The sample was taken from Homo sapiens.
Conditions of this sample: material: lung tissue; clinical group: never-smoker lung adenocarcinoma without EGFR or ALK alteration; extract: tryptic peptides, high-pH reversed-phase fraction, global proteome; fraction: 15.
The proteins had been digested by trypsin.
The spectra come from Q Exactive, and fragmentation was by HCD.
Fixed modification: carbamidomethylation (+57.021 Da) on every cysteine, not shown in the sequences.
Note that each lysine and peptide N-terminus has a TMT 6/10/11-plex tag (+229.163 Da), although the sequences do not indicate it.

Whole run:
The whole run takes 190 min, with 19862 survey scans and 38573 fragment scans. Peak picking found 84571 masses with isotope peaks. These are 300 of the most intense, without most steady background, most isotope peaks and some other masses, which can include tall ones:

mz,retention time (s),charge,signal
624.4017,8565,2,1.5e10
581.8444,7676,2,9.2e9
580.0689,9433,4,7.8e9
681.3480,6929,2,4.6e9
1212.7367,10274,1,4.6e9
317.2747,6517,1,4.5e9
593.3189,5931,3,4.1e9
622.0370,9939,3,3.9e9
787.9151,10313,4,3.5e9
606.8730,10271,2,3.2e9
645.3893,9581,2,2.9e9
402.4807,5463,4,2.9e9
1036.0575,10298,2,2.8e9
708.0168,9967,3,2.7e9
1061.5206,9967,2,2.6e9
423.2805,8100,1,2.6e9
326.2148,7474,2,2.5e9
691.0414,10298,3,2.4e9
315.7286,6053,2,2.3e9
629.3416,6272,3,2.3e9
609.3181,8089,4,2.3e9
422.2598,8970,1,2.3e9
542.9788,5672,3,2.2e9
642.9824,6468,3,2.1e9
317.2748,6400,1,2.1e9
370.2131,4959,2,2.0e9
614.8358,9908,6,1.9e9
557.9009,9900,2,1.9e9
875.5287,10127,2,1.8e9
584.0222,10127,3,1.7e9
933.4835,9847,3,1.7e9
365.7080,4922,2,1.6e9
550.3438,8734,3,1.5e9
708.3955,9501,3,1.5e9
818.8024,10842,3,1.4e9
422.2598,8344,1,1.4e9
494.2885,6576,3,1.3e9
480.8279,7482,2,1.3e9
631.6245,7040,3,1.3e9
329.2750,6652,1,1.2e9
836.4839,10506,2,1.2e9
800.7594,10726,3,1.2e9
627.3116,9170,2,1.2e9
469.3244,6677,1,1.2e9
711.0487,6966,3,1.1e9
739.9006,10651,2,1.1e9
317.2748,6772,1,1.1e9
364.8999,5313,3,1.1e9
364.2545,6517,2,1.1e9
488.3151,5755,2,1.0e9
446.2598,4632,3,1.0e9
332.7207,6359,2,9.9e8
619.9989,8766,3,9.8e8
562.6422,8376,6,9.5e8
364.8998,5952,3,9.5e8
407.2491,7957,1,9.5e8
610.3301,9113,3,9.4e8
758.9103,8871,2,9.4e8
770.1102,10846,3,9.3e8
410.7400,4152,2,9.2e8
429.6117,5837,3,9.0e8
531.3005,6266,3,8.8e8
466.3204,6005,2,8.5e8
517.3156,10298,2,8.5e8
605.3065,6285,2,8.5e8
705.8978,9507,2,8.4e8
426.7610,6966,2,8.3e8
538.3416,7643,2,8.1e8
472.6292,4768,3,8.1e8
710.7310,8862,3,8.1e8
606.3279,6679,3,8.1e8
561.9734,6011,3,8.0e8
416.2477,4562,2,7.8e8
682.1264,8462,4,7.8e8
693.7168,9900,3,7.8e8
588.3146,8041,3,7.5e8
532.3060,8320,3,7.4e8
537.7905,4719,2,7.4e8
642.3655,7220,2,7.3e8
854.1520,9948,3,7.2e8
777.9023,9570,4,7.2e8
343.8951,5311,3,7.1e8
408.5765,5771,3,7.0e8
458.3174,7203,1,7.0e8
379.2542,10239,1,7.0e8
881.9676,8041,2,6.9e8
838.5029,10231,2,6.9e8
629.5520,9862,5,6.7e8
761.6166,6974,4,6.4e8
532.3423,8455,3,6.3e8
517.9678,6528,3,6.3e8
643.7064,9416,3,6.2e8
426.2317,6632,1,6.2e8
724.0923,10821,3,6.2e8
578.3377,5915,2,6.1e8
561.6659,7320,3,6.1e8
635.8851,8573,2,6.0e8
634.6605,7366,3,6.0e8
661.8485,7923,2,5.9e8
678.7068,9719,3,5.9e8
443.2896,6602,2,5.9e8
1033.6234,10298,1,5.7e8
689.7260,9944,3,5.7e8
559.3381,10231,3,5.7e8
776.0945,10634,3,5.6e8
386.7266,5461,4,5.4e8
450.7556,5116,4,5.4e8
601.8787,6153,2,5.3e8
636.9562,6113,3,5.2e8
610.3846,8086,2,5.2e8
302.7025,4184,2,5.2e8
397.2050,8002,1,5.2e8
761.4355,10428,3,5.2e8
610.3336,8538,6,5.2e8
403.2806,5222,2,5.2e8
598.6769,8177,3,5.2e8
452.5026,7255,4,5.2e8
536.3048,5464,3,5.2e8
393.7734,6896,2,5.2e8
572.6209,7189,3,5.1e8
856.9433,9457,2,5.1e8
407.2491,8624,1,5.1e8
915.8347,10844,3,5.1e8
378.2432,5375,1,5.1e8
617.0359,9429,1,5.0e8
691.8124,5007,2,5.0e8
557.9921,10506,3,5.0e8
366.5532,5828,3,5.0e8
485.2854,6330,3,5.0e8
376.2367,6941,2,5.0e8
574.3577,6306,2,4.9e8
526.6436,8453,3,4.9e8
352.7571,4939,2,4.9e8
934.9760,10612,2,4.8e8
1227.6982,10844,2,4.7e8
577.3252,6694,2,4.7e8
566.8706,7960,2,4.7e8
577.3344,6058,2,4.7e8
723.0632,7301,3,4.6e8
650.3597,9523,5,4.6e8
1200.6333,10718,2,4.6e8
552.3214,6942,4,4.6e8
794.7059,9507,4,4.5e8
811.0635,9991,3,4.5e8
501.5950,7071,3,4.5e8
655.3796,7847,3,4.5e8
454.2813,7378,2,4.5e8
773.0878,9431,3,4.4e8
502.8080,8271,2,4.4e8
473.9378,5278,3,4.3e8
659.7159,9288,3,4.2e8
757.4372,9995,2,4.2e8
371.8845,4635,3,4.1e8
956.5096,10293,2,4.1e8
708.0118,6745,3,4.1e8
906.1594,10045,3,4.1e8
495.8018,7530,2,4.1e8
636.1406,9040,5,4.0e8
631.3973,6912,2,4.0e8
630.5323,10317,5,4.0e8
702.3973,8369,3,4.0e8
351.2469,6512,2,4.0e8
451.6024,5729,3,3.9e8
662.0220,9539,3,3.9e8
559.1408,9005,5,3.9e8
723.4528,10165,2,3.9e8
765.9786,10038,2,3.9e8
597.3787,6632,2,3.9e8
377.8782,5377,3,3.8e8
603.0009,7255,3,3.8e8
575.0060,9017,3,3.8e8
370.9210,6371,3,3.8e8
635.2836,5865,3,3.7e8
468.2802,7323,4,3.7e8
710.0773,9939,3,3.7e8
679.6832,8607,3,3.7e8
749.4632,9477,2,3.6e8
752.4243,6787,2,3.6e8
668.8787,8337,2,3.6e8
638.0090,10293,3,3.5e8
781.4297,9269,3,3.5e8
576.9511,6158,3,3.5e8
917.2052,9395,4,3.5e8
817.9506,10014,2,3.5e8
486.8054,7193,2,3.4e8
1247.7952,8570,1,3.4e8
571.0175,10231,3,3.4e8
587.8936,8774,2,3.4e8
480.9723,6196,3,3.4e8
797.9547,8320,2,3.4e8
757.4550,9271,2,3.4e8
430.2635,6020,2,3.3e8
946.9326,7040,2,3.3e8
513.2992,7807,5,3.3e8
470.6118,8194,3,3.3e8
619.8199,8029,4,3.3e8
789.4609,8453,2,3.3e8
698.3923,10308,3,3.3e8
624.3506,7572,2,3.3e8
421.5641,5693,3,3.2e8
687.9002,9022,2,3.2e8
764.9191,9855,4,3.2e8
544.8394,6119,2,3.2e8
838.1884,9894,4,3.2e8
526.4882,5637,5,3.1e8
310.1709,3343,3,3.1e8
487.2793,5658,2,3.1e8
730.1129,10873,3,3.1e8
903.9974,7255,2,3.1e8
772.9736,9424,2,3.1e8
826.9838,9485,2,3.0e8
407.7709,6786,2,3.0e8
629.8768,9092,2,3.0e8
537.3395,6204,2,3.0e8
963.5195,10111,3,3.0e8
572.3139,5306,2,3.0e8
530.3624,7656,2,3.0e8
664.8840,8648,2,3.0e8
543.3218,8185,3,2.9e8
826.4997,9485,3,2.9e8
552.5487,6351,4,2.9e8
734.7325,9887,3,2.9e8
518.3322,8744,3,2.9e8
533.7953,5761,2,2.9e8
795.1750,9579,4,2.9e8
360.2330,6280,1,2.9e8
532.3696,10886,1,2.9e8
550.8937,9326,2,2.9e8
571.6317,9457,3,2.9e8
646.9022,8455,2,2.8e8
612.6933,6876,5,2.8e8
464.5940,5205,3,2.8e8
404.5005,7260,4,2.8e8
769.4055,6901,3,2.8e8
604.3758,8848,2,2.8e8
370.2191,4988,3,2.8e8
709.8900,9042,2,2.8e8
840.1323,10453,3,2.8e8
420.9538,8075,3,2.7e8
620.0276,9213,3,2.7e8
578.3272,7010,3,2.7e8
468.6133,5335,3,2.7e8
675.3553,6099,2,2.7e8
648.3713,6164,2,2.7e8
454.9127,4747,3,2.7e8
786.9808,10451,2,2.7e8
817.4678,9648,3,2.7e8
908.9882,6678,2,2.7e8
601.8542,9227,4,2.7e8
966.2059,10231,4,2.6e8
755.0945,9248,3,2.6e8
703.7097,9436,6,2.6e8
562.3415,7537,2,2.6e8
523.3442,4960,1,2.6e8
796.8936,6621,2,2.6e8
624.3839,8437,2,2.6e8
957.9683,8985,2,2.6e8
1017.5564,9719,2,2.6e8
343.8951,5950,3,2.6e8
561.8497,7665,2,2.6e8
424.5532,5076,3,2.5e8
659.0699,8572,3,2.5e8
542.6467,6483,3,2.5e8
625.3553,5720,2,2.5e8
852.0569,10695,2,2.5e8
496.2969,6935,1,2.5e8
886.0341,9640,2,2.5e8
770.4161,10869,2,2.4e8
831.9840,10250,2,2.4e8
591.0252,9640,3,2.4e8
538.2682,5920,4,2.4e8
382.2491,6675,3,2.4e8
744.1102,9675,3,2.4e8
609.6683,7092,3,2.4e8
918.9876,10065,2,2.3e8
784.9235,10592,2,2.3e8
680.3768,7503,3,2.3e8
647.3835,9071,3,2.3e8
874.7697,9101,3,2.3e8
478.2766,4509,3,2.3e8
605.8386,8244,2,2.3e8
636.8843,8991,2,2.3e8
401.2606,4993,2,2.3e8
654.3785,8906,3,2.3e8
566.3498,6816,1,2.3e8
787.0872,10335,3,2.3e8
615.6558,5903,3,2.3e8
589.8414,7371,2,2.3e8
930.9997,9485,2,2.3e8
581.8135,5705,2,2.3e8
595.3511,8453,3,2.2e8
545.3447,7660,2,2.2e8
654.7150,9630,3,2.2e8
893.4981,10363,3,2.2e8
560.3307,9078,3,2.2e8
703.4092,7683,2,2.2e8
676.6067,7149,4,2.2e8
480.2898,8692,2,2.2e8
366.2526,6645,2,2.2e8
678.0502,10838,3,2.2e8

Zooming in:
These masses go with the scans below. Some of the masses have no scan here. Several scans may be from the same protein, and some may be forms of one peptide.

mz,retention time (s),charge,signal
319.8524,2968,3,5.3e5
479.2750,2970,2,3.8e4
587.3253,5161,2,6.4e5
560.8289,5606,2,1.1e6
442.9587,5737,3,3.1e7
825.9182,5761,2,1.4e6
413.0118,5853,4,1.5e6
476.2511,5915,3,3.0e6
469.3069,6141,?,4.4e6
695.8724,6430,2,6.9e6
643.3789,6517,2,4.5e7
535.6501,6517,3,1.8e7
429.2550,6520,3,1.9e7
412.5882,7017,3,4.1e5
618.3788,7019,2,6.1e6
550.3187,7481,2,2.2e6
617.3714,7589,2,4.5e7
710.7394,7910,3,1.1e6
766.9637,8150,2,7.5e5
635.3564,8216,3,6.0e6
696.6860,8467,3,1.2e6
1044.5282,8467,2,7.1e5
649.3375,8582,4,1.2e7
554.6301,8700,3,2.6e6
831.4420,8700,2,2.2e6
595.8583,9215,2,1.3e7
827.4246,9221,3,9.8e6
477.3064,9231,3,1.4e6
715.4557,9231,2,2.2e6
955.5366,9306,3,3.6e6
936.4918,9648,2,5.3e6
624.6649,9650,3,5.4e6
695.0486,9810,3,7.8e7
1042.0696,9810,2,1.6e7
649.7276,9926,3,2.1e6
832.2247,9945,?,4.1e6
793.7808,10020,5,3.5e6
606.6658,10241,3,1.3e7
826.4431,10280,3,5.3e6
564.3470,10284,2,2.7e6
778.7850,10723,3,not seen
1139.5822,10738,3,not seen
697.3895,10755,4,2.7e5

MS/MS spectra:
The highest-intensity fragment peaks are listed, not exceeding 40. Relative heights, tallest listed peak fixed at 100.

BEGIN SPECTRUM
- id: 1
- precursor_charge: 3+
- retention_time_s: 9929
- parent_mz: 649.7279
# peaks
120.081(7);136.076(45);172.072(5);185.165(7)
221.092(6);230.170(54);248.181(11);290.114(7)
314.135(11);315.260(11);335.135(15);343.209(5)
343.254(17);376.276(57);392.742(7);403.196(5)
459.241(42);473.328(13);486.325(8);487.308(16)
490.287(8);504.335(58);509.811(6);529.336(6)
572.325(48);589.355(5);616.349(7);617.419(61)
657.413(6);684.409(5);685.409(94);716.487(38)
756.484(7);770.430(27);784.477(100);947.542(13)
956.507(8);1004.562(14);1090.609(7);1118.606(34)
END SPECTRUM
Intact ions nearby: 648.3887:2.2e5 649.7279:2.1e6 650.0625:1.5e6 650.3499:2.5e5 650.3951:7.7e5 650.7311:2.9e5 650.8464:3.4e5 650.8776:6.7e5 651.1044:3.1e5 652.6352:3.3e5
Match: NDILVYGNIVIQK, 99%
Source protein: Pleckstrin homology domain-containing family F member 2 (PLEKHF2, Q9H8W4)
Fragment assignments: 136.076 Imm-Y; 172.072 int(GN); 221.092 int(YG); 230.170 intact tag; 335.135 int(YGN); 376.276 y1; 459.241 b2; 486.325 y2-H2O; 487.308 y2-NH3; 504.335 y2; 572.325 b3; 617.419 y3; 657.413 a4; 685.409 b4; 716.487 y4; 756.484 a5; 784.477 b5; 947.542 b6; 1004.562 b7; 1090.609 a8; 1118.606 b8

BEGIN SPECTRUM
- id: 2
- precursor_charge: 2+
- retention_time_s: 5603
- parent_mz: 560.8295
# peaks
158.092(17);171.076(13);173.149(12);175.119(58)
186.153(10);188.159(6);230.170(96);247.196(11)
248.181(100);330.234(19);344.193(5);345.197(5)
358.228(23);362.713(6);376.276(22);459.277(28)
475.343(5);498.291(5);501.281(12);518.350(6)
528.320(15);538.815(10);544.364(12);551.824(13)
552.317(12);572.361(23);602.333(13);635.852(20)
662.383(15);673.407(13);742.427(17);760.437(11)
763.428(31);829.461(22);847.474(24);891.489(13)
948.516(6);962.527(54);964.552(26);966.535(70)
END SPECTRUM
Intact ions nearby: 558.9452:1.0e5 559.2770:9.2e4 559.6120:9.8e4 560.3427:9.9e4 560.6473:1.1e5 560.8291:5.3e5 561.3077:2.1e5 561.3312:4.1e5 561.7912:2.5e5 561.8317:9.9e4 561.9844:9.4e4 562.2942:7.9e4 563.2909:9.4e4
Match: QTLTSSVR, 99%
Source protein: NADPH--cytochrome P450 reductase (POR, P16435)
Fragment assignments: 158.092 y1-NH3; 175.119 y1; 230.170 intact tag; 330.234 a1; 344.193 y3-NH3; 358.228 b1; 459.277 b2; 544.364 a3; 551.824 precursor-H2O++; 552.317 precursor-NH3++; 572.361 b3; 662.383 y6; 673.407 b4; 742.427 b5-H2O; 760.437 b5; 763.428 y7; 829.461 b6-H2O; 847.474 b6

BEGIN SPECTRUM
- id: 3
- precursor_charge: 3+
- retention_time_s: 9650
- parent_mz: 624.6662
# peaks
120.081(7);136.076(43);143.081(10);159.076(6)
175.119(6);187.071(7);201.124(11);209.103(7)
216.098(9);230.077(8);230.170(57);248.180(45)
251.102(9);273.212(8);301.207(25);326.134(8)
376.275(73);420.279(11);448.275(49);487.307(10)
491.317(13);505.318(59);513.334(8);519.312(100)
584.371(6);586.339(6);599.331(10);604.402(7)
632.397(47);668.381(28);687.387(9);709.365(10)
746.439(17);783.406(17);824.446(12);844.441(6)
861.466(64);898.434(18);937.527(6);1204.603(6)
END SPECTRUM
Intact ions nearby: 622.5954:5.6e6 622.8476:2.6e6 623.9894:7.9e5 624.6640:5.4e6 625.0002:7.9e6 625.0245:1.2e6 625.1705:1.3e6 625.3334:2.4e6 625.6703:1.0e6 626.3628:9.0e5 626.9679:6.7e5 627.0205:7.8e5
Match: AFALNDLDDYEK, 99%
Source protein: Tubulin--tyrosine ligase-like protein 12 (TTLL12, Q14166)
Fragment assignments: 120.081 Imm-F; 136.076 Imm-Y; 230.077 int(ND); 230.170 intact tag; 273.212 a1; 301.207 b1; 376.275 y1; 420.279 a2; 448.275 b2; 487.307 y2-H2O; 491.317 a3; 505.318 y2; 519.312 b3; 604.402 a4; 632.397 b4; 668.381 y3; 746.439 b5; 783.406 y4; 844.441 b6-NH3; 861.466 b6; 898.434 y5; 1204.603 b9

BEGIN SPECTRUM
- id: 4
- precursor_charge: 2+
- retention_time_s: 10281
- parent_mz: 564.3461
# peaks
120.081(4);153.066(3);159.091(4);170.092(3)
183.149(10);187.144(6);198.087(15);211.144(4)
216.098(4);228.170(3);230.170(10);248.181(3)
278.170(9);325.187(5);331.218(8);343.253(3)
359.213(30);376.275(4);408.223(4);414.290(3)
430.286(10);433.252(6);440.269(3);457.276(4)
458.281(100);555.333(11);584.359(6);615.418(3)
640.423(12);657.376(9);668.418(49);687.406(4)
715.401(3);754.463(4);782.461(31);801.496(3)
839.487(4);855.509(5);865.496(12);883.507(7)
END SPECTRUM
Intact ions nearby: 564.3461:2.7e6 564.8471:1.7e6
Match: EVPLNTII, 98%
Source protein: Antithrombin-III (SERPINC1, P01008)
Fragment assignments: 183.149 int(PL-CO); 198.087 int(NT-H2O); 211.144 int(PL); 216.098 int(NT); 230.170 intact tag; 325.187 int(PLN); 331.218 a1; 359.213 b1; 430.286 a2; 440.269 b2-H2O; 458.281 b2; 555.333 b3; 640.423 a4; 668.418 b4; 754.463 a5; 782.461 b5; 855.509 a6; 865.496 b6-H2O; 883.507 b6

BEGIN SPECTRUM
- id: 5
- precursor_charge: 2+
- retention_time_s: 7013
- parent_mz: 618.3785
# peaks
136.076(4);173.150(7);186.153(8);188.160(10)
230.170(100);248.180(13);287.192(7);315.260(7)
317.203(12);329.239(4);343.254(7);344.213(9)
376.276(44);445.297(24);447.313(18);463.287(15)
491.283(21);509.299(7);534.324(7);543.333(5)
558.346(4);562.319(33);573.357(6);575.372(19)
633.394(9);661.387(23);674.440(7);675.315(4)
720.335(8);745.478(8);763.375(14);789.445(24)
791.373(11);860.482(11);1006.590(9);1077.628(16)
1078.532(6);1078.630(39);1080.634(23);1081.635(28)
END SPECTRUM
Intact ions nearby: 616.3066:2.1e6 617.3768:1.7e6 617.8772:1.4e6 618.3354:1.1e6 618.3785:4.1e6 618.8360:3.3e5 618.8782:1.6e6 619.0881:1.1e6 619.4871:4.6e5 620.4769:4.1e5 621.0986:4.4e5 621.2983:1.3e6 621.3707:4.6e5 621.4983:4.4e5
Match: GGFAVQAK, 99%
Source protein: Ribosome biogenesis protein BRX1 homolog (BRIX1, Q8TDN6)
Fragment assignments: 230.170 intact tag; 287.192 b1; 344.213 b2; 376.276 y1; 447.313 y2; 463.287 a3; 491.283 b3; 534.324 a4; 558.346 y3-NH3; 562.319 b4; 575.372 y3; 633.394 a5; 661.387 b5; 674.440 y4; 745.478 y5; 789.445 b6; 860.482 b7

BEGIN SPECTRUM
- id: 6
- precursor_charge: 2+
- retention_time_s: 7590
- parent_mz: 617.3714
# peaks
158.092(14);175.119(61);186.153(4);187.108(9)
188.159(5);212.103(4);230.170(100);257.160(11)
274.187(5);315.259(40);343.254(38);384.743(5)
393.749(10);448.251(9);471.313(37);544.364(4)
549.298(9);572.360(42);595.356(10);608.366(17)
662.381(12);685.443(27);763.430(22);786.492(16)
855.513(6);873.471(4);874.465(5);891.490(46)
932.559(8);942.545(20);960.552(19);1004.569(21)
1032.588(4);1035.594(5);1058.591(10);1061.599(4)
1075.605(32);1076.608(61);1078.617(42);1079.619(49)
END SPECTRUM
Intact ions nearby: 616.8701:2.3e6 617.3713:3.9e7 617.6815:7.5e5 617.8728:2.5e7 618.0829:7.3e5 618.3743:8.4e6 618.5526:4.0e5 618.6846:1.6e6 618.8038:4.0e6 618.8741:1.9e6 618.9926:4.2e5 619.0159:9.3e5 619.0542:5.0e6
Compared with scan 2, this peptide measures about 113.08 Da heavier. The peaks in common include that scan's y1, y6 and y7. Shifted by that mass: scan 2's b1 to 471.313 (b2 here), b2 to 572.360 (b3 here), b3 to 685.443 (b4 here), b4 to 786.492 (b5 here), b6 to 960.552 (b7 here).
Match: IQTLTSSVR, 99%
Source protein: NADPH--cytochrome P450 reductase (POR, P16435)
Fragment assignments: 158.092 y1-NH3; 175.119 y1; 187.108 int(SV); 230.170 intact tag; 257.160 y2-NH3; 274.187 y2; 315.259 a1; 343.254 b1; 448.251 y4; 471.313 b2; 544.364 a3; 549.298 y5; 572.360 b3; 608.366 precursor-H2O++; 662.381 y6; 685.443 b4; 763.430 y7; 786.492 b5; 855.513 b6-H2O; 873.471 y8-H2O; 874.465 y8-NH3; 891.490 y8; 932.559 a7; 942.545 b7-H2O; 960.552 b7

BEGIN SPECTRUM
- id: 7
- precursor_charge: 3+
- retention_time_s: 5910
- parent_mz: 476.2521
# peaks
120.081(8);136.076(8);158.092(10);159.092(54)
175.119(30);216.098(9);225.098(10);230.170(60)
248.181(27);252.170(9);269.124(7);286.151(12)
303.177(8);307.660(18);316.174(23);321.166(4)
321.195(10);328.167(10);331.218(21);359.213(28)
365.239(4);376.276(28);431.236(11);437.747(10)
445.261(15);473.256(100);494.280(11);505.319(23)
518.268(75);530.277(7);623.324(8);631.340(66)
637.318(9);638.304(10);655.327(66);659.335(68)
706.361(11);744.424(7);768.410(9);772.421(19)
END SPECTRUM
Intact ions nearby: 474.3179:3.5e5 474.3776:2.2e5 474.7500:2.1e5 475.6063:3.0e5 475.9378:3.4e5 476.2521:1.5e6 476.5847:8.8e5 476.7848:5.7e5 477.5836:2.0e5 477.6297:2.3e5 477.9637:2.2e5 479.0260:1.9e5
Match: ENWLHSQQR, 99%
Source protein: Smoothelin (SMTN, P53814)
Fragment assignments: 158.092 y1-NH3; 159.092 Imm-W; 175.119 y1; 216.098 int(SQ); 225.098 int(HS); 230.170 intact tag; 286.151 y2-NH3; 303.177 y2; 328.167 y5++; 331.218 a1; 359.213 b1; 431.236 y3; 445.261 a2; 473.256 b2; 518.268 y4; 631.340 a3; 637.318 y5-H2O; 638.304 y5-NH3; 655.327 y5; 659.335 b3; 744.424 a4; 768.410 y6; 772.421 b4

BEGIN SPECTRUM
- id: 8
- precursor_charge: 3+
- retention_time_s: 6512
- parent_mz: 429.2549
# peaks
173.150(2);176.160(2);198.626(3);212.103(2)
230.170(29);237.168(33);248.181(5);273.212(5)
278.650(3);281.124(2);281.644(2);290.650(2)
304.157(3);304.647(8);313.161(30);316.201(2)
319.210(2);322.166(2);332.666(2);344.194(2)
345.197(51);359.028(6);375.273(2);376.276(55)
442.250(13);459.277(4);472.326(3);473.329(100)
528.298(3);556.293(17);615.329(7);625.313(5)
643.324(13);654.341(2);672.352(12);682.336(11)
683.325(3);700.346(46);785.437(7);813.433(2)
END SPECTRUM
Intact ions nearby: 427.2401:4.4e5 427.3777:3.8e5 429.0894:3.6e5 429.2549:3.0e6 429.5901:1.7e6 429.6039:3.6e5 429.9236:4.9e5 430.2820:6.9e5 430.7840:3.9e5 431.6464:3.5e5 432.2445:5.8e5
Match: DPNSGLPK, 99%
Source protein: Drebrin-like protein (DBNL, Q9UJU6)
Fragment assignments: 212.103 int(PN); 230.170 intact tag; 237.168 y2++; 345.197 b1; 376.276 y1; 442.250 b2; 473.329 y2; 528.298 a3; 556.293 b3; 615.329 a4; 625.313 b4-H2O; 643.324 b4; 672.352 a5; 682.336 b5-H2O; 683.325 b5-NH3; 700.346 b5; 785.437 a6; 813.433 b6

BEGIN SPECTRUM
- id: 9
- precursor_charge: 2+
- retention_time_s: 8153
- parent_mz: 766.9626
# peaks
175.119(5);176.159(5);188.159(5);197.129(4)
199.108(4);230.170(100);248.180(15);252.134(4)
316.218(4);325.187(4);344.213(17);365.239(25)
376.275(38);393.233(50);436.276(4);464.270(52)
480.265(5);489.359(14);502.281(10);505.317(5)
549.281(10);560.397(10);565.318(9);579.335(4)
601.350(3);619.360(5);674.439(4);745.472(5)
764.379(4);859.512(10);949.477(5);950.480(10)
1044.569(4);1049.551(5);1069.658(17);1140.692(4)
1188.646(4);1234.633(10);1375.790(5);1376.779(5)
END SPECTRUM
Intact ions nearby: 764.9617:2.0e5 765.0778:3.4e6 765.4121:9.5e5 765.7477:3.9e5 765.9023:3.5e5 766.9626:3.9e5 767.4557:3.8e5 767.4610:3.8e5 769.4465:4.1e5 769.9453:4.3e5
Match: YAPINANAIK, 99%
Source protein: Metastasis-associated protein MTA2 (MTA2, O94776)
Fragment assignments: 230.170 intact tag; 325.187 int(PIN); 365.239 a1; 376.275 y1; 393.233 b1; 436.276 a2; 464.270 b2; 489.359 y2; 560.397 y3; 674.439 y4; 745.472 y5; 859.512 y6; 1044.569 b8; 1069.658 y8; 1140.692 y9

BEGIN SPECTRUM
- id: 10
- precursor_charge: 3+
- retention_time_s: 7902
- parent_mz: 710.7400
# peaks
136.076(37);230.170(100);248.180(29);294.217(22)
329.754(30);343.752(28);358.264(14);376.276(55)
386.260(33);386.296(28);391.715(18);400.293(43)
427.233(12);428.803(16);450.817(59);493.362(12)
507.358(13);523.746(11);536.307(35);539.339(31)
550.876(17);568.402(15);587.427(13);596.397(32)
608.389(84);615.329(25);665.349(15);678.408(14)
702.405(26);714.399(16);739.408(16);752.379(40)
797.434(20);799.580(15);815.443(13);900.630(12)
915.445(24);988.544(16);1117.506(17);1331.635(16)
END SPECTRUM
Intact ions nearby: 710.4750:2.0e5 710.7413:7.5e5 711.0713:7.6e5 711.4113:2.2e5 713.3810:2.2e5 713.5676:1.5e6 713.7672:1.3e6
Match: KVITISDYSECK, 99%
Source protein: Myeloid cell nuclear differentiation antigen (MNDA, P41218)
Fragment assignments: 136.076 Imm-Y; 230.170 intact tag; 294.217 b1++; 343.752 b2++; 358.264 y1-H2O; 376.276 y1; 400.293 b3++; 450.817 b4++; 507.358 b5++; 536.307 y2; 550.876 b6++; 587.427 b1; 608.389 b7++; 665.349 y3; 752.379 y4; 799.580 b3; 900.630 b4; 915.445 y5; 1117.506 y7; 1331.635 y9

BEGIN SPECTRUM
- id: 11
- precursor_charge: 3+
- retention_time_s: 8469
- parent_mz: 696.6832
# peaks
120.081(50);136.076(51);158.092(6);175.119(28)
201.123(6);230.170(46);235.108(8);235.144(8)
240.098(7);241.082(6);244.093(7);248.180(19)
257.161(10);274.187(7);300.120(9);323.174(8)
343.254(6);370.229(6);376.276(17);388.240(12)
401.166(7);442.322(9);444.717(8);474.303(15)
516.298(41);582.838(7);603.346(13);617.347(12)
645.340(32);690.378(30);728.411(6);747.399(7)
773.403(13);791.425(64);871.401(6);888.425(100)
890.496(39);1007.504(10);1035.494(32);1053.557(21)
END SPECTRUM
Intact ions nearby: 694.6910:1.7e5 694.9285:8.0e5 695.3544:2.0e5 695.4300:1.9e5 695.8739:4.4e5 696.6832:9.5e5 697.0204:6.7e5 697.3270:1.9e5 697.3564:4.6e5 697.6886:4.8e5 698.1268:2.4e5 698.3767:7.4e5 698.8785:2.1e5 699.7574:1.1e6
Match: GTQEQDFYVTSETVVR, 99%
Source protein: Plasma serine protease inhibitor (SERPINA5, P05154)
Fragment assignments: 120.081 Imm-F; 136.076 Imm-Y; 158.092 y1-NH3; 175.119 y1; 201.123 int(VT); 230.170 intact tag; 244.093 int(QD); 257.161 y2-NH3; 274.187 y2; 370.229 b2-H2O; 388.240 b2; 474.303 y4; 516.298 b3; 603.346 y5; 617.347 a4; 645.340 b4; 690.378 y6; 773.403 b5; 791.425 y7; 871.401 b6-NH3; 888.425 b6; 890.496 y8; 1007.504 a7; 1035.494 b7; 1053.557 y9

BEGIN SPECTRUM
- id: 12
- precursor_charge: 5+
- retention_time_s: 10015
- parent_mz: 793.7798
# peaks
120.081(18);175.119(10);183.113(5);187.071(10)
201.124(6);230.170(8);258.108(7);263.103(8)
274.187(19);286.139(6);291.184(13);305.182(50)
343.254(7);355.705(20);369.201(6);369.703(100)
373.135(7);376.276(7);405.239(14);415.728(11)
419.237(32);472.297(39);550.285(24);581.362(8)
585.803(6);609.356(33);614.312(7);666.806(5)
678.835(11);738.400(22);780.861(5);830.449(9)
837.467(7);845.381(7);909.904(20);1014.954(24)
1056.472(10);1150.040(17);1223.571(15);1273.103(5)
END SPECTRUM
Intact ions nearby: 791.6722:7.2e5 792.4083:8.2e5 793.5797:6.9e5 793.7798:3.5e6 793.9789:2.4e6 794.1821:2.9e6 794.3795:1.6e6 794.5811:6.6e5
Match: LEHEVFDAGEVFGIM[Oxidation]QVEEVEEEEDEAAREVR, 99%
Source protein: Tubulin--tyrosine ligase-like protein 12 (TTLL12, Q14166)
Fragment assignments: 120.081 Imm-F; 175.119 y1; 187.071 int(DA); 230.170 intact tag; 258.108 int(AGE); 263.103 int(FD); 274.187 y2; 286.139 int(GEV); 305.182 b3++; 343.254 b1; 369.703 b4++; 373.135 int(DAGE); 415.728 y7++; 419.237 b5++; 472.297 b2; 550.285 b7++; 581.362 a3; 585.803 b8++; 609.356 b3; 614.312 b9++; 666.806 y11++; 678.835 b10++; 738.400 b4; 780.861 y13++; 830.449 y7; 837.467 b5; 845.381 y14++; 909.904 y15++; 1014.954 y17-NH3++

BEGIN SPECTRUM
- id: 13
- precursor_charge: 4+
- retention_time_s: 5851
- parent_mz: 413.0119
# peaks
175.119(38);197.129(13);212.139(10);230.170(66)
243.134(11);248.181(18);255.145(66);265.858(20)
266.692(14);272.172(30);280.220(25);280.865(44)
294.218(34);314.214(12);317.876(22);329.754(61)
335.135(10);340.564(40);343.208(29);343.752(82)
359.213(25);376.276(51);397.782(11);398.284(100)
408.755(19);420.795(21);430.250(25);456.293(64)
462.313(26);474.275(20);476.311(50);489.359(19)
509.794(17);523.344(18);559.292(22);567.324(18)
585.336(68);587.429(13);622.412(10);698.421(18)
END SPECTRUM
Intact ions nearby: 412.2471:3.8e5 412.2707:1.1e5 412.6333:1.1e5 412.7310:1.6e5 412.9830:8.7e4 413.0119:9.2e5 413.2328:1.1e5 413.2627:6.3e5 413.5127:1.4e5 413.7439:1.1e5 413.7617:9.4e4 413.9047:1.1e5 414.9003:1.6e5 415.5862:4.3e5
Match: KVHQIELAPR, 99%
Source protein: Serine/threonine-protein kinase MRCK beta (CDC42BPB, Q9Y5S2)
Fragment assignments: 175.119 y1; 230.170 intact tag; 243.134 int(IE); 255.145 y2-NH3; 272.172 y2; 294.218 b1++; 317.876 b4+++; 343.208 y3; 343.752 b2++; 408.755 precursor-NH3++++; 456.293 y4; 476.311 b4++; 567.324 y5-H2O; 585.336 y5; 587.429 b1; 698.421 y6

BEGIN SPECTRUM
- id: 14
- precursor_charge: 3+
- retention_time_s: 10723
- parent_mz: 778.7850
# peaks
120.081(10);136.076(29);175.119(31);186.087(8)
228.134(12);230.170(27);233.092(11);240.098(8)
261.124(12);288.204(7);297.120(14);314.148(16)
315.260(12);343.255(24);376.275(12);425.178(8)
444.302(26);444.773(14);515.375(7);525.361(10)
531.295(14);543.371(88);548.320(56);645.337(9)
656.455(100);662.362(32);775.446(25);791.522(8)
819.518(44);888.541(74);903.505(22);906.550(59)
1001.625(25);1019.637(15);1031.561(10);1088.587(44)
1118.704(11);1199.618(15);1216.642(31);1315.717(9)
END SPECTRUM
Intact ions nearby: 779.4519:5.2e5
Match: ITVLYSLVQGQQLNPYLR, 99%
Source protein: Ubiquitin-protein ligase E3A (UBE3A, Q05086)
Fragment assignments: 136.076 Imm-Y; 175.119 y1; 186.087 int(QG); 228.134 int(VQ); 230.170 intact tag; 261.124 int(PY); 288.204 y2; 314.148 int(QGQ); 315.260 a1; 343.255 b1; 444.302 b2; 515.375 a3; 525.361 b3-H2O; 531.295 y4-NH3; 543.371 b3; 548.320 y4; 645.337 y5-NH3; 656.455 b4; 662.362 y5; 775.446 y6; 791.522 a5; 819.518 b5; 888.541 b6-H2O; 903.505 y7; 906.550 b6; 1001.625 b7-H2O; 1019.637 b7; 1031.561 y8; 1088.587 y9; 1118.704 b8; 1199.618 y10-NH3; 1216.642 y10; 1315.717 y11

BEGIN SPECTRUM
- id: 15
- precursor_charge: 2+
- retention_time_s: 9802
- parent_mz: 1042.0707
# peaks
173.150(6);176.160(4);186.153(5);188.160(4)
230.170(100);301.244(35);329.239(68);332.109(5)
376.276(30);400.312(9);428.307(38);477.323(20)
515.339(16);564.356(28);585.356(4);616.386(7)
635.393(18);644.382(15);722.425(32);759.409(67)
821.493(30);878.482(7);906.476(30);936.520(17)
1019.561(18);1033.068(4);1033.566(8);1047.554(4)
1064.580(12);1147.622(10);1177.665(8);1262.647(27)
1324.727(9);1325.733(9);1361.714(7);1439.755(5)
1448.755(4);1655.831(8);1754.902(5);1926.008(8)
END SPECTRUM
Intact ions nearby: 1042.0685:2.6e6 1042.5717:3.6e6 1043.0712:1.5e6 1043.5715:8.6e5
Match: VVSEDFLQDVSASTK, 99%
Source protein: Poly [ADP-ribose] polymerase 1 (PARP1, P09874)
Fragment assignments: 230.170 intact tag; 301.244 a1; 329.239 b1; 332.109 int(SED); 376.276 y1; 400.312 a2; 428.307 b2; 477.323 y2; 515.339 b3; 564.356 y3; 616.386 a4; 635.393 y4; 644.382 b4; 722.425 y5; 759.409 b5; 821.493 y6; 878.482 a6; 906.476 b6; 936.520 y7; 1019.561 b7; 1033.068 precursor-H2O++; 1033.566 precursor-NH3++; 1047.554 y8-NH3; 1064.580 y8; 1147.622 b8; 1177.665 y9; 1262.647 b9; 1324.727 y10; 1325.733 y10 13C; 1361.714 b10; 1439.755 y11; 1448.755 b11; 1655.831 y13; 1754.902 y14

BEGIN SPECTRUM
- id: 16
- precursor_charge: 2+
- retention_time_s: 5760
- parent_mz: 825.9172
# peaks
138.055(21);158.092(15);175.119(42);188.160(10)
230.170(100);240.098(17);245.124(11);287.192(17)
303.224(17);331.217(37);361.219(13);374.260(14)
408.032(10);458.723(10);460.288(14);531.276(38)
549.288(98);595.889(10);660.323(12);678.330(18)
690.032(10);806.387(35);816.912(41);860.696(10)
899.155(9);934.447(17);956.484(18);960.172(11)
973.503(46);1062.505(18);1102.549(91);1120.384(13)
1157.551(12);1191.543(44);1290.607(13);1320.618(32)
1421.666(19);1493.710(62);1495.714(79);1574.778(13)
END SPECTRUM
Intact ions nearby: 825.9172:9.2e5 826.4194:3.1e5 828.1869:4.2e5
Match: TW[Dioxidation]EQQQEVVSR, 90%
Source protein: Drebrin-like protein (DBNL, Q9UJU6)
Fragment assignments: 158.092 y1-NH3; 175.119 y1; 230.170 intact tag; 245.124 y2-NH3; 303.224 a1; 331.217 b1; 361.219 y3; 460.288 y4; 531.276 b2-H2O; 549.288 b2; 660.323 b3-H2O; 678.330 b3; 806.387 b4; 816.912 precursor-H2O++; 934.447 b5; 956.484 y8-NH3; 973.503 y8; 1062.505 b6; 1102.549 y9; 1191.543 b7; 1290.607 b8; 1320.618 y10

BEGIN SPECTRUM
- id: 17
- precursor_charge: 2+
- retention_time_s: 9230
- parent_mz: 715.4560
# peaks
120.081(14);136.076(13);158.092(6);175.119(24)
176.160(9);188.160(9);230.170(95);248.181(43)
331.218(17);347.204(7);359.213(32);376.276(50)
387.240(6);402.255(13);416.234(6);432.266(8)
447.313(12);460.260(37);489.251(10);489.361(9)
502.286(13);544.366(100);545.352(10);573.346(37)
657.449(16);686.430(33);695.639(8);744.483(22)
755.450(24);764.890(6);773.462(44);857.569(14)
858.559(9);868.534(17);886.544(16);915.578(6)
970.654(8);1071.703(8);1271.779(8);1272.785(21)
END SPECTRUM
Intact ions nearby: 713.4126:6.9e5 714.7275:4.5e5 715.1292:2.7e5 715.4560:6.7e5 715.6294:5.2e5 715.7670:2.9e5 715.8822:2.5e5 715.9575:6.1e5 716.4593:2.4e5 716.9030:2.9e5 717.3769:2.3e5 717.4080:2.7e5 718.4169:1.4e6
Match: ETLLSLPAK, 99%
Source protein: Uncharacterized protein C6orf132 (C6orf132, Q5T0Z8)
Fragment assignments: 230.170 intact tag; 331.218 a1; 359.213 b1; 376.276 y1; 432.266 a2; 447.313 y2; 460.260 b2; 544.366 y3; 545.352 a3; 573.346 b3; 657.449 y4; 686.430 b4; 744.483 y5; 755.450 b5-H2O; 773.462 b5; 857.569 y6; 868.534 b6-H2O; 886.544 b6; 970.654 y7; 1071.703 y8

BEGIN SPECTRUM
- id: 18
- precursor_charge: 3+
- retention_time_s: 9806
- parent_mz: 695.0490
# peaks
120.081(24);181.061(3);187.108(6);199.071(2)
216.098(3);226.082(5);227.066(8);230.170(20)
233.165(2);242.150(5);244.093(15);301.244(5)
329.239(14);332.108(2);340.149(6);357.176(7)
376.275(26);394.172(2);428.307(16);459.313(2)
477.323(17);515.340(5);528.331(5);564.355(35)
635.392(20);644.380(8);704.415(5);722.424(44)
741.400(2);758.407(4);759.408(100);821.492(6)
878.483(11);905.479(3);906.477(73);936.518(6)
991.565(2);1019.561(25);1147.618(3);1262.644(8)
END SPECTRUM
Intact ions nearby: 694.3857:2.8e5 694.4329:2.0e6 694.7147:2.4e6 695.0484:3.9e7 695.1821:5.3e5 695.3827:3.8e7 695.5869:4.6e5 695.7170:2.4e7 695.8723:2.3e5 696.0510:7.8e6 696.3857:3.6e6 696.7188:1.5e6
Same neutral mass as scan 15, in a different charge state and at about the same time. Shared peaks include scan 15's b9, y1, y2, y3, y4, y5, y6 and y7.
Match: VVSEDFLQDVSASTK, 99%
Source protein: Poly [ADP-ribose] polymerase 1 (PARP1, P09874)
Fragment assignments: 120.081 Imm-F; 187.108 int(VS); 216.098 int(QD-CO); 230.170 intact tag; 242.150 int(LQ); 244.093 int(QD); 301.244 a1; 329.239 b1; 332.108 int(SED); 357.176 int(LQD); 376.275 y1; 428.307 b2; 459.313 y2-H2O; 477.323 y2; 515.340 b3; 564.355 y3; 635.392 y4; 644.380 b4; 704.415 y5-H2O; 722.424 y5; 741.400 b5-H2O; 759.408 b5; 821.492 y6; 878.483 a6; 906.477 b6; 936.518 y7; 991.565 a7; 1019.561 b7; 1147.618 b8; 1262.644 b9

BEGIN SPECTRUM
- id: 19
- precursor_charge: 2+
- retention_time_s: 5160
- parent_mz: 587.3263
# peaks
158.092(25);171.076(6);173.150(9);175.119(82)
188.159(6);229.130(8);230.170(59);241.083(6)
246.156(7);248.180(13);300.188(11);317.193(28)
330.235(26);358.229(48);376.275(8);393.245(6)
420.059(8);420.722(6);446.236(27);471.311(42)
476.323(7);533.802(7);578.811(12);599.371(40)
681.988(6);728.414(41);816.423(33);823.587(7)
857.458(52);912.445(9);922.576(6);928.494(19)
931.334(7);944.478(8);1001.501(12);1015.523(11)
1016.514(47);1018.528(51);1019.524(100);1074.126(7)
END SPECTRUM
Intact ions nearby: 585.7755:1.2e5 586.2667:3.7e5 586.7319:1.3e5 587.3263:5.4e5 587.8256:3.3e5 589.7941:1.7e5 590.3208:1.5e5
Match: QLQEEAAR, 99%
Source protein: Leucine zipper putative tumor suppressor 3 (LZTS3, O60299)
Fragment assignments: 158.092 y1-NH3; 175.119 y1; 229.130 y2-NH3; 230.170 intact tag; 246.156 y2; 317.193 y3; 330.235 a1; 358.229 b1; 446.236 y4; 471.311 b2; 578.811 precursor-NH3++; 599.371 b3; 728.414 b4; 816.423 y7; 857.458 b5; 928.494 b6

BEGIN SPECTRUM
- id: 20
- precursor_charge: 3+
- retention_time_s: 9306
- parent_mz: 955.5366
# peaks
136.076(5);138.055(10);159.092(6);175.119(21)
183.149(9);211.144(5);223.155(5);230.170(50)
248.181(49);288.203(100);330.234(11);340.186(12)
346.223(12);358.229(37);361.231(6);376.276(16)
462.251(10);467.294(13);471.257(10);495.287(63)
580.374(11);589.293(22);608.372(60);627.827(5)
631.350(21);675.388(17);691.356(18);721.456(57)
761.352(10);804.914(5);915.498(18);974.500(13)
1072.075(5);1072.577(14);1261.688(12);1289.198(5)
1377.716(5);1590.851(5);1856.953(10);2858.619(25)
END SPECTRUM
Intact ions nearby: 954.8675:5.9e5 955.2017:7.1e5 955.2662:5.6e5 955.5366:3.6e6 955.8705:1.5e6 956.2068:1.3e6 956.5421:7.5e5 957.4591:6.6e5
Match: QHIIPLENVTIDSIKDEGDLR via the M+1 peak, 90%
Source protein: Pleckstrin homology domain-containing family F member 2 (PLEKHF2, Q9H8W4)
Fragment assignments: 175.119 y1; 183.149 int(IP-CO); 211.144 int(IP); 230.170 intact tag; 288.203 y2; 330.234 a1; 340.186 int(PLE); 358.229 b1; 361.231 b4++; 467.294 a2; 495.287 b2; 580.374 a3; 589.293 y5; 608.372 b3; 631.350 y9++; 721.456 b4; 1072.075 y17++; 1072.577 y17++ 13C; 1261.688 y9; 1590.851 y12

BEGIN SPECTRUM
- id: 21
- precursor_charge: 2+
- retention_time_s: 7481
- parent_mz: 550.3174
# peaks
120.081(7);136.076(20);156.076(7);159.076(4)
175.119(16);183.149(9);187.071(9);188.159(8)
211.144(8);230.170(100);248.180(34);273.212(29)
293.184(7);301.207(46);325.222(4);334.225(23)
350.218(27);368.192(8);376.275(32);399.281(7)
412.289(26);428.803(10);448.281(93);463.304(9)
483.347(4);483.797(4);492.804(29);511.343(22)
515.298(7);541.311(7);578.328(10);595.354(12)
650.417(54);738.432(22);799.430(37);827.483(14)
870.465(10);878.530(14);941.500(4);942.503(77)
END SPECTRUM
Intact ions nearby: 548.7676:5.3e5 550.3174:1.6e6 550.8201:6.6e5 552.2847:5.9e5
Match: unassigned

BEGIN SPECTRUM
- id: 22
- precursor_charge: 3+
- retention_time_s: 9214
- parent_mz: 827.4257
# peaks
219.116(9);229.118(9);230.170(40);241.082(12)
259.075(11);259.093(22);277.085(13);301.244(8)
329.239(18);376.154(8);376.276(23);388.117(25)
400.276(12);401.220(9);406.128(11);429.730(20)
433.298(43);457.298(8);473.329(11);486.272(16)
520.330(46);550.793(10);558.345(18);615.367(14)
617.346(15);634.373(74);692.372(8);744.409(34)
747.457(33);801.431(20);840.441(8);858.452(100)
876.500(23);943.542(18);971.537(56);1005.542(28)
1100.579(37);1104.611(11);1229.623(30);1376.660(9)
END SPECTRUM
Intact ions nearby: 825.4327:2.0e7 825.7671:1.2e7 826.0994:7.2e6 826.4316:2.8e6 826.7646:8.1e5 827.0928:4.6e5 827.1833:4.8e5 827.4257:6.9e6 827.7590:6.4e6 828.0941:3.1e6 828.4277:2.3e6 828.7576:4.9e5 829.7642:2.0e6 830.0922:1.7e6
Match: VAGTGEGGLEEM[Oxidation]VEELNSGK, 99%
Source protein: Drebrin-like protein (DBNL, Q9UJU6)
Fragment assignments: 229.118 int(VE); 230.170 intact tag; 241.082 int(EE-H2O); 259.075 int(EM[Oxidation]-H2O); 259.093 int(EE); 277.085 int(EM[Oxidation]); 301.244 a1; 329.239 b1; 376.154 int(EM[Oxidation]V); 376.276 y1; 388.117 int(EEM[Oxidation]-H2O); 400.276 b2; 406.128 int(EEM[Oxidation]); 433.298 y2; 457.298 b3; 520.330 y3; 558.345 b4; 615.367 b5; 617.346 y4-NH3; 634.373 y4; 744.409 b6; 747.457 y5; 801.431 b7; 840.441 b8-H2O; 858.452 b8; 876.500 y6; 943.542 a9; 971.537 b9; 1005.542 y7; 1100.579 b10; 1104.611 y8; 1229.623 b11; 1376.660 b12

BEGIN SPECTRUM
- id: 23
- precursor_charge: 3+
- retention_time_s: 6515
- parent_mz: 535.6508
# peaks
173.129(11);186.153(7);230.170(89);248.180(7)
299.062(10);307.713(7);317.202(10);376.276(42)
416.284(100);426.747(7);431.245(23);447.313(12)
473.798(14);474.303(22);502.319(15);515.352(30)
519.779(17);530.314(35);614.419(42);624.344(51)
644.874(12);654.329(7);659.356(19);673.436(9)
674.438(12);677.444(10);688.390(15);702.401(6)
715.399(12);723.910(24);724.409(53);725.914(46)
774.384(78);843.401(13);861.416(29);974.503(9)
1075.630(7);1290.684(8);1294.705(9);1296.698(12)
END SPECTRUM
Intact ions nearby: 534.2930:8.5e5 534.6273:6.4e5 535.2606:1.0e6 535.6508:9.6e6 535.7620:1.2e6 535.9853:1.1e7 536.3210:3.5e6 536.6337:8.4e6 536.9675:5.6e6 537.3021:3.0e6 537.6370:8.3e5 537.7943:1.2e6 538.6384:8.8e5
Match: SNVEDSIVRK, 99%
Source protein: Cullin-5 (CUL5, Q93034)
Fragment assignments: 230.170 intact tag; 307.713 y3-NH3++; 317.202 b1; 376.276 y1; 416.284 y5++; 431.245 b2; 473.798 y6++; 502.319 a3; 515.352 y2-NH3; 530.314 b3; 614.419 y3-NH3; 644.874 y9++; 659.356 b4; 774.384 b5; 843.401 b6-H2O; 861.416 b6; 974.503 b7; 1075.630 y7

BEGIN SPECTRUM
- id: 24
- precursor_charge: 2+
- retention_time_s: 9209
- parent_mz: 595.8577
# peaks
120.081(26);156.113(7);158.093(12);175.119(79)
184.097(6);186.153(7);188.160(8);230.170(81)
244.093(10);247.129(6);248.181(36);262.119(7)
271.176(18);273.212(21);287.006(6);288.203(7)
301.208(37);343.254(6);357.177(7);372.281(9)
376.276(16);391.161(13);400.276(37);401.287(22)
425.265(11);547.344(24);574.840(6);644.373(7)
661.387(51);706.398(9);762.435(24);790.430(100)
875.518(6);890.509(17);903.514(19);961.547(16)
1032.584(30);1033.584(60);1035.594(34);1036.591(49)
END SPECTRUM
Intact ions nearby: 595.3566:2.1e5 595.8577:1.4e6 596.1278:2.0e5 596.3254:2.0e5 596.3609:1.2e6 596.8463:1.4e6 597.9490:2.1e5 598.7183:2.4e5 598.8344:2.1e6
Match: AVFNEILR, 99%
Source protein: HCLS1-binding protein 3 (HS1BP3, Q53T59)
Fragment assignments: 120.081 Imm-F; 158.093 y1-NH3; 175.119 y1; 230.170 intact tag; 244.093 int(NE); 262.119 int(FN); 271.176 y2-NH3; 273.212 a1; 288.203 y2; 301.208 b1; 357.177 int(NEI); 372.281 a2; 391.161 int(FNE); 400.276 b2; 401.287 y3; 547.344 b3; 644.373 y5; 661.387 b4; 762.435 a5; 790.430 b5; 875.518 a6; 890.509 y7; 903.514 b6

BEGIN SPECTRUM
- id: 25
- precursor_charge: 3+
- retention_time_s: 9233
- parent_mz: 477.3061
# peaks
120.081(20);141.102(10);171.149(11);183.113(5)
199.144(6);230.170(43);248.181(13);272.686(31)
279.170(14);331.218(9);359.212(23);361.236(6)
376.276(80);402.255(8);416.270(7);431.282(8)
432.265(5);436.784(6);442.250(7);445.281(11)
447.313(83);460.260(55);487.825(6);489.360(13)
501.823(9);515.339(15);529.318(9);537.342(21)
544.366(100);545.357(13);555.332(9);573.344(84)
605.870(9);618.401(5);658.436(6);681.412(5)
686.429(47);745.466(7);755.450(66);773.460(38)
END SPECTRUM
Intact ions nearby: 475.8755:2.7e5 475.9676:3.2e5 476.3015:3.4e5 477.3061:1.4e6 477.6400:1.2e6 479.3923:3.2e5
Same neutral mass as scan 17, in a different charge state and at about the same time. Recurring here: scan 17's b1, b2, b3, b4, b5, y1, y2 and y3.
Match: ETLLSLPAK, 99%
Source protein: Uncharacterized protein C6orf132 (C6orf132, Q5T0Z8)
Fragment assignments: 230.170 intact tag; 272.686 y3++; 331.218 a1; 359.212 b1; 376.276 y1; 432.265 a2; 442.250 b2-H2O; 447.313 y2; 460.260 b2; 544.366 y3; 555.332 b3-H2O; 573.344 b3; 658.436 a4; 686.429 b4; 745.466 a5; 755.450 b5-H2O; 773.460 b5

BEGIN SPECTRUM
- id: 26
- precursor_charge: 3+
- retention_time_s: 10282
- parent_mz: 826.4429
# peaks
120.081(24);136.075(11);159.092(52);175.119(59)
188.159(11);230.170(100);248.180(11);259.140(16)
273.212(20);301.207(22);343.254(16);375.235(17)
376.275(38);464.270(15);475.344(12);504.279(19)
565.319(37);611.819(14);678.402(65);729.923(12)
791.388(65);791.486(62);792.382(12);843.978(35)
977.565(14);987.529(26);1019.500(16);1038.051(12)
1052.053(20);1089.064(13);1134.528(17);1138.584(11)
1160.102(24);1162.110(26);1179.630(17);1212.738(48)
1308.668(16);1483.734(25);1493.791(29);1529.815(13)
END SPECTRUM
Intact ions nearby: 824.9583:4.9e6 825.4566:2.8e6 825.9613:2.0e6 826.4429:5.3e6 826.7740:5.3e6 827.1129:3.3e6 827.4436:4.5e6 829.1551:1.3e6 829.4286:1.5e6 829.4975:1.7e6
Match: AYTLLWPLRDLDTGEEVTR, 99%
Source protein: Tubulin--tyrosine ligase-like protein 12 (TTLL12, Q14166)
Fragment assignments: 136.075 Imm-Y; 159.092 Imm-W; 175.119 y1; 230.170 intact tag; 259.140 y2-NH3; 273.212 a1; 301.207 b1; 375.235 y3; 464.270 b2; 504.279 y4; 565.319 b3; 678.402 b4; 729.923 b10++; 791.388 y7; 791.486 b5; 843.978 b12++; 977.565 b6; 987.529 b15++; 1019.500 y9; 1052.053 b16++; 1089.064 y18++; 1134.528 y10; 1483.734 y13-NH3

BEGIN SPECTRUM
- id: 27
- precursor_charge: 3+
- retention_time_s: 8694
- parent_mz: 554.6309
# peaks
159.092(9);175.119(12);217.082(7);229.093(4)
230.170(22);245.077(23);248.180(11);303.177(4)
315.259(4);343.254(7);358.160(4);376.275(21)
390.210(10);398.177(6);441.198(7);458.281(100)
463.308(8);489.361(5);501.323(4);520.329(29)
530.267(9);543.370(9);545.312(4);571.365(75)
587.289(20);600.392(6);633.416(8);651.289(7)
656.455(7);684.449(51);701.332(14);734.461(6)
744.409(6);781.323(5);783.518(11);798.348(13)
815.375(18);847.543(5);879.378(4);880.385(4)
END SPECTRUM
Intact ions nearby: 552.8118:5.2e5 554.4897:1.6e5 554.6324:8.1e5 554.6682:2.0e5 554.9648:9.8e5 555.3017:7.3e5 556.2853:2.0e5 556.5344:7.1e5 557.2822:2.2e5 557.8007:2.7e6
Match: IDILVNNGGM[Oxidation]SQR, 99%
Source protein: Dehydrogenase/reductase SDR family member 7 (DHRS7, Q9Y394)
Fragment assignments: 175.119 y1; 229.093 int(NN); 230.170 intact tag; 303.177 y2; 315.259 a1; 343.254 b1; 390.210 y3; 458.281 b2; 530.267 y5-CH4SO; 543.370 a3; 571.365 b3; 587.289 y6-CH4SO; 651.289 y6; 656.455 a4; 684.449 b4; 701.332 y7-CH4SO; 783.518 b5; 815.375 y8-CH4SO; 879.378 y8; 880.385 y8 13C

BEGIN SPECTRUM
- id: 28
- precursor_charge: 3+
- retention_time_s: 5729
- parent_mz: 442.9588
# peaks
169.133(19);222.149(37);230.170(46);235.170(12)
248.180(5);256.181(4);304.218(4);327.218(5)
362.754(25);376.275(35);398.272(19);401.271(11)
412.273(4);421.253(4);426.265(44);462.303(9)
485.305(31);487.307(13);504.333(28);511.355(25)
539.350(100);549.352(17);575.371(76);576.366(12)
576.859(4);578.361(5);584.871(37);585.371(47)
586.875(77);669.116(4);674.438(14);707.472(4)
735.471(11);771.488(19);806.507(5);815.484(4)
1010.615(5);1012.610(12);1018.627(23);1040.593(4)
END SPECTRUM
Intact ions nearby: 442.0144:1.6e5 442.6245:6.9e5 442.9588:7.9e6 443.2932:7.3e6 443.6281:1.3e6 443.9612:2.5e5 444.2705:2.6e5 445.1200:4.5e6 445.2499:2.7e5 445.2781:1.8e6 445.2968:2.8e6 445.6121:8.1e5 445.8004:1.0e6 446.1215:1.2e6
Match: GRIPVAQK, 99%
Source protein: Myeloid cell nuclear differentiation antigen (MNDA, P41218)
Fragment assignments: 222.149 b2++; 230.170 intact tag; 327.218 b4++; 376.275 y1; 412.273 b6++; 426.265 b2-NH3; 487.307 y2-NH3; 504.333 y2; 539.350 b3-NH3; 575.371 y3; 674.438 y4; 735.471 b5-NH3; 771.488 y5; 806.507 b6-NH3

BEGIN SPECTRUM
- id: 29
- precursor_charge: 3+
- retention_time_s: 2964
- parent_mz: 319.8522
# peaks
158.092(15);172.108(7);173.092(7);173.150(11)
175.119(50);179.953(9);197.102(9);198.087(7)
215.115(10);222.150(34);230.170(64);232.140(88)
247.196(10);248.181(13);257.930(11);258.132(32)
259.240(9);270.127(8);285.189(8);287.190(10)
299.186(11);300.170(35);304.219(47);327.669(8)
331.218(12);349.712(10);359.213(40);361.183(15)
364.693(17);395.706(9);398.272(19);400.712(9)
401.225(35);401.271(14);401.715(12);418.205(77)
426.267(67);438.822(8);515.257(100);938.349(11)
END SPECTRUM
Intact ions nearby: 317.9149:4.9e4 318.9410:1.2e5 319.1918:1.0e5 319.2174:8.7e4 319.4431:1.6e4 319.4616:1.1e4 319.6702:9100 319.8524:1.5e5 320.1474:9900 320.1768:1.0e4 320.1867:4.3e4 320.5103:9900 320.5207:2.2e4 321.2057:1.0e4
Match: GRPGEGR, 95%
Source protein: Smoothelin (SMTN, P53814)
Fragment assignments: 158.092 y1-NH3; 175.119 y1; 215.115 y2-NH3; 222.150 b2++; 230.170 intact tag; 232.140 y2; 258.132 y5++; 287.190 b1; 299.186 b4++; 327.669 y6-NH3++; 361.183 y3; 418.205 y4; 426.267 b2-NH3; 515.257 y5

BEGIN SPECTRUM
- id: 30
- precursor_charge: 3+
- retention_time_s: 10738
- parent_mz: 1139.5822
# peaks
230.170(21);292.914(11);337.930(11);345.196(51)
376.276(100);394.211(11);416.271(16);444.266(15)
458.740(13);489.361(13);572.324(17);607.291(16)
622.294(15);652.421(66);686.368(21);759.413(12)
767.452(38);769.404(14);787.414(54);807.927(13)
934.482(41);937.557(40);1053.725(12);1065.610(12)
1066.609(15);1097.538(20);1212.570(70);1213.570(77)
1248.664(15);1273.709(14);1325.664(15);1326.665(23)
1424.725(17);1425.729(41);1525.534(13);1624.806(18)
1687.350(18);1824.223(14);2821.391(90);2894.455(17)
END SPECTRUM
Match: DVQNTFYDIVAELGAM[Oxidation]EHAQAVDYIK via the M+2 peak, 99%
Source protein: NADPH--cytochrome P450 reductase (POR, P16435)
Fragment assignments: 230.170 intact tag; 345.196 b1; 376.276 y1; 416.271 a2; 444.266 b2; 489.361 y2; 572.324 b3; 652.421 y3; 686.368 b4; 767.452 y4; 769.404 b5-H2O; 787.414 b5; 934.482 b6; 937.557 y6; 1065.610 y7; 1066.609 y7 13C; 1097.538 b7; 1212.570 b8; 1213.570 b8 13C; 1273.709 y9; 1325.664 b9; 1326.665 b9 13C; 1424.725 b10; 1425.729 b10 13C; 1624.806 b12

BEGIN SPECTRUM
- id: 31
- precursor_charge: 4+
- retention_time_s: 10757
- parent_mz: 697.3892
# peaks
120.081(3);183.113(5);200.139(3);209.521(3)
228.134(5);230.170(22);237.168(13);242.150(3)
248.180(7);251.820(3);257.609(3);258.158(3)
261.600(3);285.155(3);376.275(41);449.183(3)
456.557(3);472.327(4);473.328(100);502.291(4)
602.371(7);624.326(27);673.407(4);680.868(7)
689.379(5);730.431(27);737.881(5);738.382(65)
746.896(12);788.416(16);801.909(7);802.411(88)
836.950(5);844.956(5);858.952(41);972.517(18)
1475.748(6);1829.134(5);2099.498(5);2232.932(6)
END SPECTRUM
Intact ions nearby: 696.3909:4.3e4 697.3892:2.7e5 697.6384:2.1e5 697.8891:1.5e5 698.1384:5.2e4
Match: ELFRVEEDLDQILNLGAEPK, 99%
Source protein: HCLS1-binding protein 3 (HS1BP3, Q53T59)
Fragment assignments: 120.081 Imm-F; 200.139 int(LN-CO); 228.134 int(LN); 230.170 intact tag; 237.168 y2++; 242.150 int(QI); 285.155 int(NLG); 376.275 y1; 473.328 y2; 502.291 b6++; 602.371 y3; 624.326 b8++; 673.407 y4; 680.868 b9++; 730.431 y5; 738.382 b10++; 802.411 b11++; 858.952 b12++; 972.517 b14++; 1475.748 b10

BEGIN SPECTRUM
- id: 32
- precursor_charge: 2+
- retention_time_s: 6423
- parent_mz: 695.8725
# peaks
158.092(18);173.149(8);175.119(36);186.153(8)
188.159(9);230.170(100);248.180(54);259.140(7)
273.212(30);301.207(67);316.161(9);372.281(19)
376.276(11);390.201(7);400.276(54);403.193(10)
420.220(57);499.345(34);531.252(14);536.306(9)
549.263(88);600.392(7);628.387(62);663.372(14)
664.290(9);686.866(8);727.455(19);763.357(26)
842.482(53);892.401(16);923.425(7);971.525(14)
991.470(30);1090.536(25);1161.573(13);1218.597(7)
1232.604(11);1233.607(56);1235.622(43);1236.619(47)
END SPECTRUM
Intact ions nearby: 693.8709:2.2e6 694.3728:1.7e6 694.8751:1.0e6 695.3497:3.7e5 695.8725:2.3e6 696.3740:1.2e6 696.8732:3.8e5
Match: AVVEVDESGTR, 99%
Source protein: Plasma serine protease inhibitor (SERPINA5, P05154)
Fragment assignments: 158.092 y1-NH3; 175.119 y1; 230.170 intact tag; 259.140 y2-NH3; 273.212 a1; 301.207 b1; 316.161 y3-NH3; 372.281 a2; 400.276 b2; 403.193 y4-NH3; 420.220 y4; 499.345 b3; 531.252 y5-H2O; 549.263 y5; 600.392 a4; 628.387 b4; 664.290 y6; 686.866 precursor-H2O++; 727.455 b5; 763.357 y7; 842.482 b6; 892.401 y8; 971.525 b7; 991.470 y9; 1090.536 y10

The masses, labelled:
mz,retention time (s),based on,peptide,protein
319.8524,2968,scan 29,GRPGEGR,SMTN
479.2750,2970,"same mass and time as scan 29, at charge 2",GRPGEGR,SMTN
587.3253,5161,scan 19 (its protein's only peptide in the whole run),QLQEEAAR,LZTS3 (rests on one peptide)
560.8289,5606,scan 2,QTLTSSVR,POR
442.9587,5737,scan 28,GRIPVAQK,MNDA
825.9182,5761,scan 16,TW[Dioxidation]EQQQEVVSR,DBNL
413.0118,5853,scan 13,KVHQIELAPR,CDC42BPB
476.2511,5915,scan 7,ENWLHSQQR,SMTN
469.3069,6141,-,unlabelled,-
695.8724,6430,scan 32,AVVEVDESGTR,SERPINA5
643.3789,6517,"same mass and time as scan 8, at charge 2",DPNSGLPK,DBNL
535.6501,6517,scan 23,SNVEDSIVRK,CUL5
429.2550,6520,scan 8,DPNSGLPK,DBNL
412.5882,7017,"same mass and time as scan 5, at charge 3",GGFAVQAK,BRIX1
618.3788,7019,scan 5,GGFAVQAK,BRIX1
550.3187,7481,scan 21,unlabelled,-
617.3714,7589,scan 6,IQTLTSSVR,POR
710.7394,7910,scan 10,KVITISDYSECK,MNDA
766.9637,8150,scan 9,YAPINANAIK,MTA2
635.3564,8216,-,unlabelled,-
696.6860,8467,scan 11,GTQEQDFYVTSETVVR,SERPINA5
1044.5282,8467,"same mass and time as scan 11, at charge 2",GTQEQDFYVTSETVVR,SERPINA5
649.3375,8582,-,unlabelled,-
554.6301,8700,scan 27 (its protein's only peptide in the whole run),IDILVNNGGM[Oxidation]SQR,DHRS7 (rests on one peptide)
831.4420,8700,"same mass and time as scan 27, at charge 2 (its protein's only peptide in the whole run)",IDILVNNGGM[Oxidation]SQR,DHRS7 (rests on one peptide)
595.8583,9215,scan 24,AVFNEILR,HS1BP3
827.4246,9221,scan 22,VAGTGEGGLEEM[Oxidation]VEELNSGK,DBNL
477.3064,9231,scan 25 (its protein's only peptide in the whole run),ETLLSLPAK,C6orf132 (rests on one peptide)
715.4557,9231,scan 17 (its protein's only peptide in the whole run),ETLLSLPAK,C6orf132 (rests on one peptide)
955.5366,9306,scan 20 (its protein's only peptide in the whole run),QHIIPLENVTIDSIKDEGDLR via the M+1 peak,PLEKHF2 (rests on one peptide)
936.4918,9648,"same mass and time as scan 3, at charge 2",AFALNDLDDYEK,TTLL12
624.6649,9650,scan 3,AFALNDLDDYEK,TTLL12
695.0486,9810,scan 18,VVSEDFLQDVSASTK,PARP1
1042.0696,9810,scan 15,VVSEDFLQDVSASTK,PARP1
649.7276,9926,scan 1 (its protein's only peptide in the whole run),NDILVYGNIVIQK,PLEKHF2 (rests on one peptide)
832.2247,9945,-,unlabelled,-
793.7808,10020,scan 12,LEHEVFDAGEVFGIM[Oxidation]QVEEVEEEEDEAAREVR,TTLL12
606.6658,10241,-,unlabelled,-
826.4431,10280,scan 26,AYTLLWPLRDLDTGEEVTR,TTLL12
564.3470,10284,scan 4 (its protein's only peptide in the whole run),EVPLNTII,SERPINC1 (rests on one peptide)
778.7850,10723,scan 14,ITVLYSLVQGQQLNPYLR,UBE3A
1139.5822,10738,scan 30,DVQNTFYDIVAELGAM[Oxidation]EHAQAVDYIK via the M+2 peak,POR
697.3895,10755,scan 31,ELFRVEEDLDQILNLGAEPK,HS1BP3

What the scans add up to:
- Scans 1 and 20: 2 peptides of Pleckstrin homology domain-containing family F member 2 (PLEKHF2, Q9H8W4). These scans cover residues 59-71 and 77-97 of its 249 residues.
- Scans 2, 6 and 30: 3 peptides of NADPH--cytochrome P450 reductase (POR, P16435). These scans cover residues 57-65 and 638-663 of its 677 residues.
- Scans 3, 12 and 26: 3 peptides of Tubulin--tyrosine ligase-like protein 12 (TTLL12, Q14166). These scans cover residues 56-87, 222-240 and 499-510 of its 644 residues.
- Scans 7 and 29: 2 peptides of Smoothelin (SMTN, P53814). These scans cover residues 63-71 and 636-642 of its 917 residues.
- Scans 8, 16 and 22: 3 peptides of Drebrin-like protein (DBNL, Q9UJU6). These scans cover residues 42-61, 71-78 and 236-246 of its 430 residues.
- Scans 10 and 28: 2 peptides of Myeloid cell nuclear differentiation antigen (MNDA, P41218). These scans cover residues 128-135 and 264-275 of its 407 residues.
- Scans 11 and 32: 2 peptides of Plasma serine protease inhibitor (SERPINA5, P05154). These scans cover residues 217-232 and 351-361 of its 406 residues.
- Scans 24 and 31: 2 peptides of HCLS1-binding protein 3 (HS1BP3, Q53T59). These scans cover residues 110-117 and 304-323 of its 392 residues.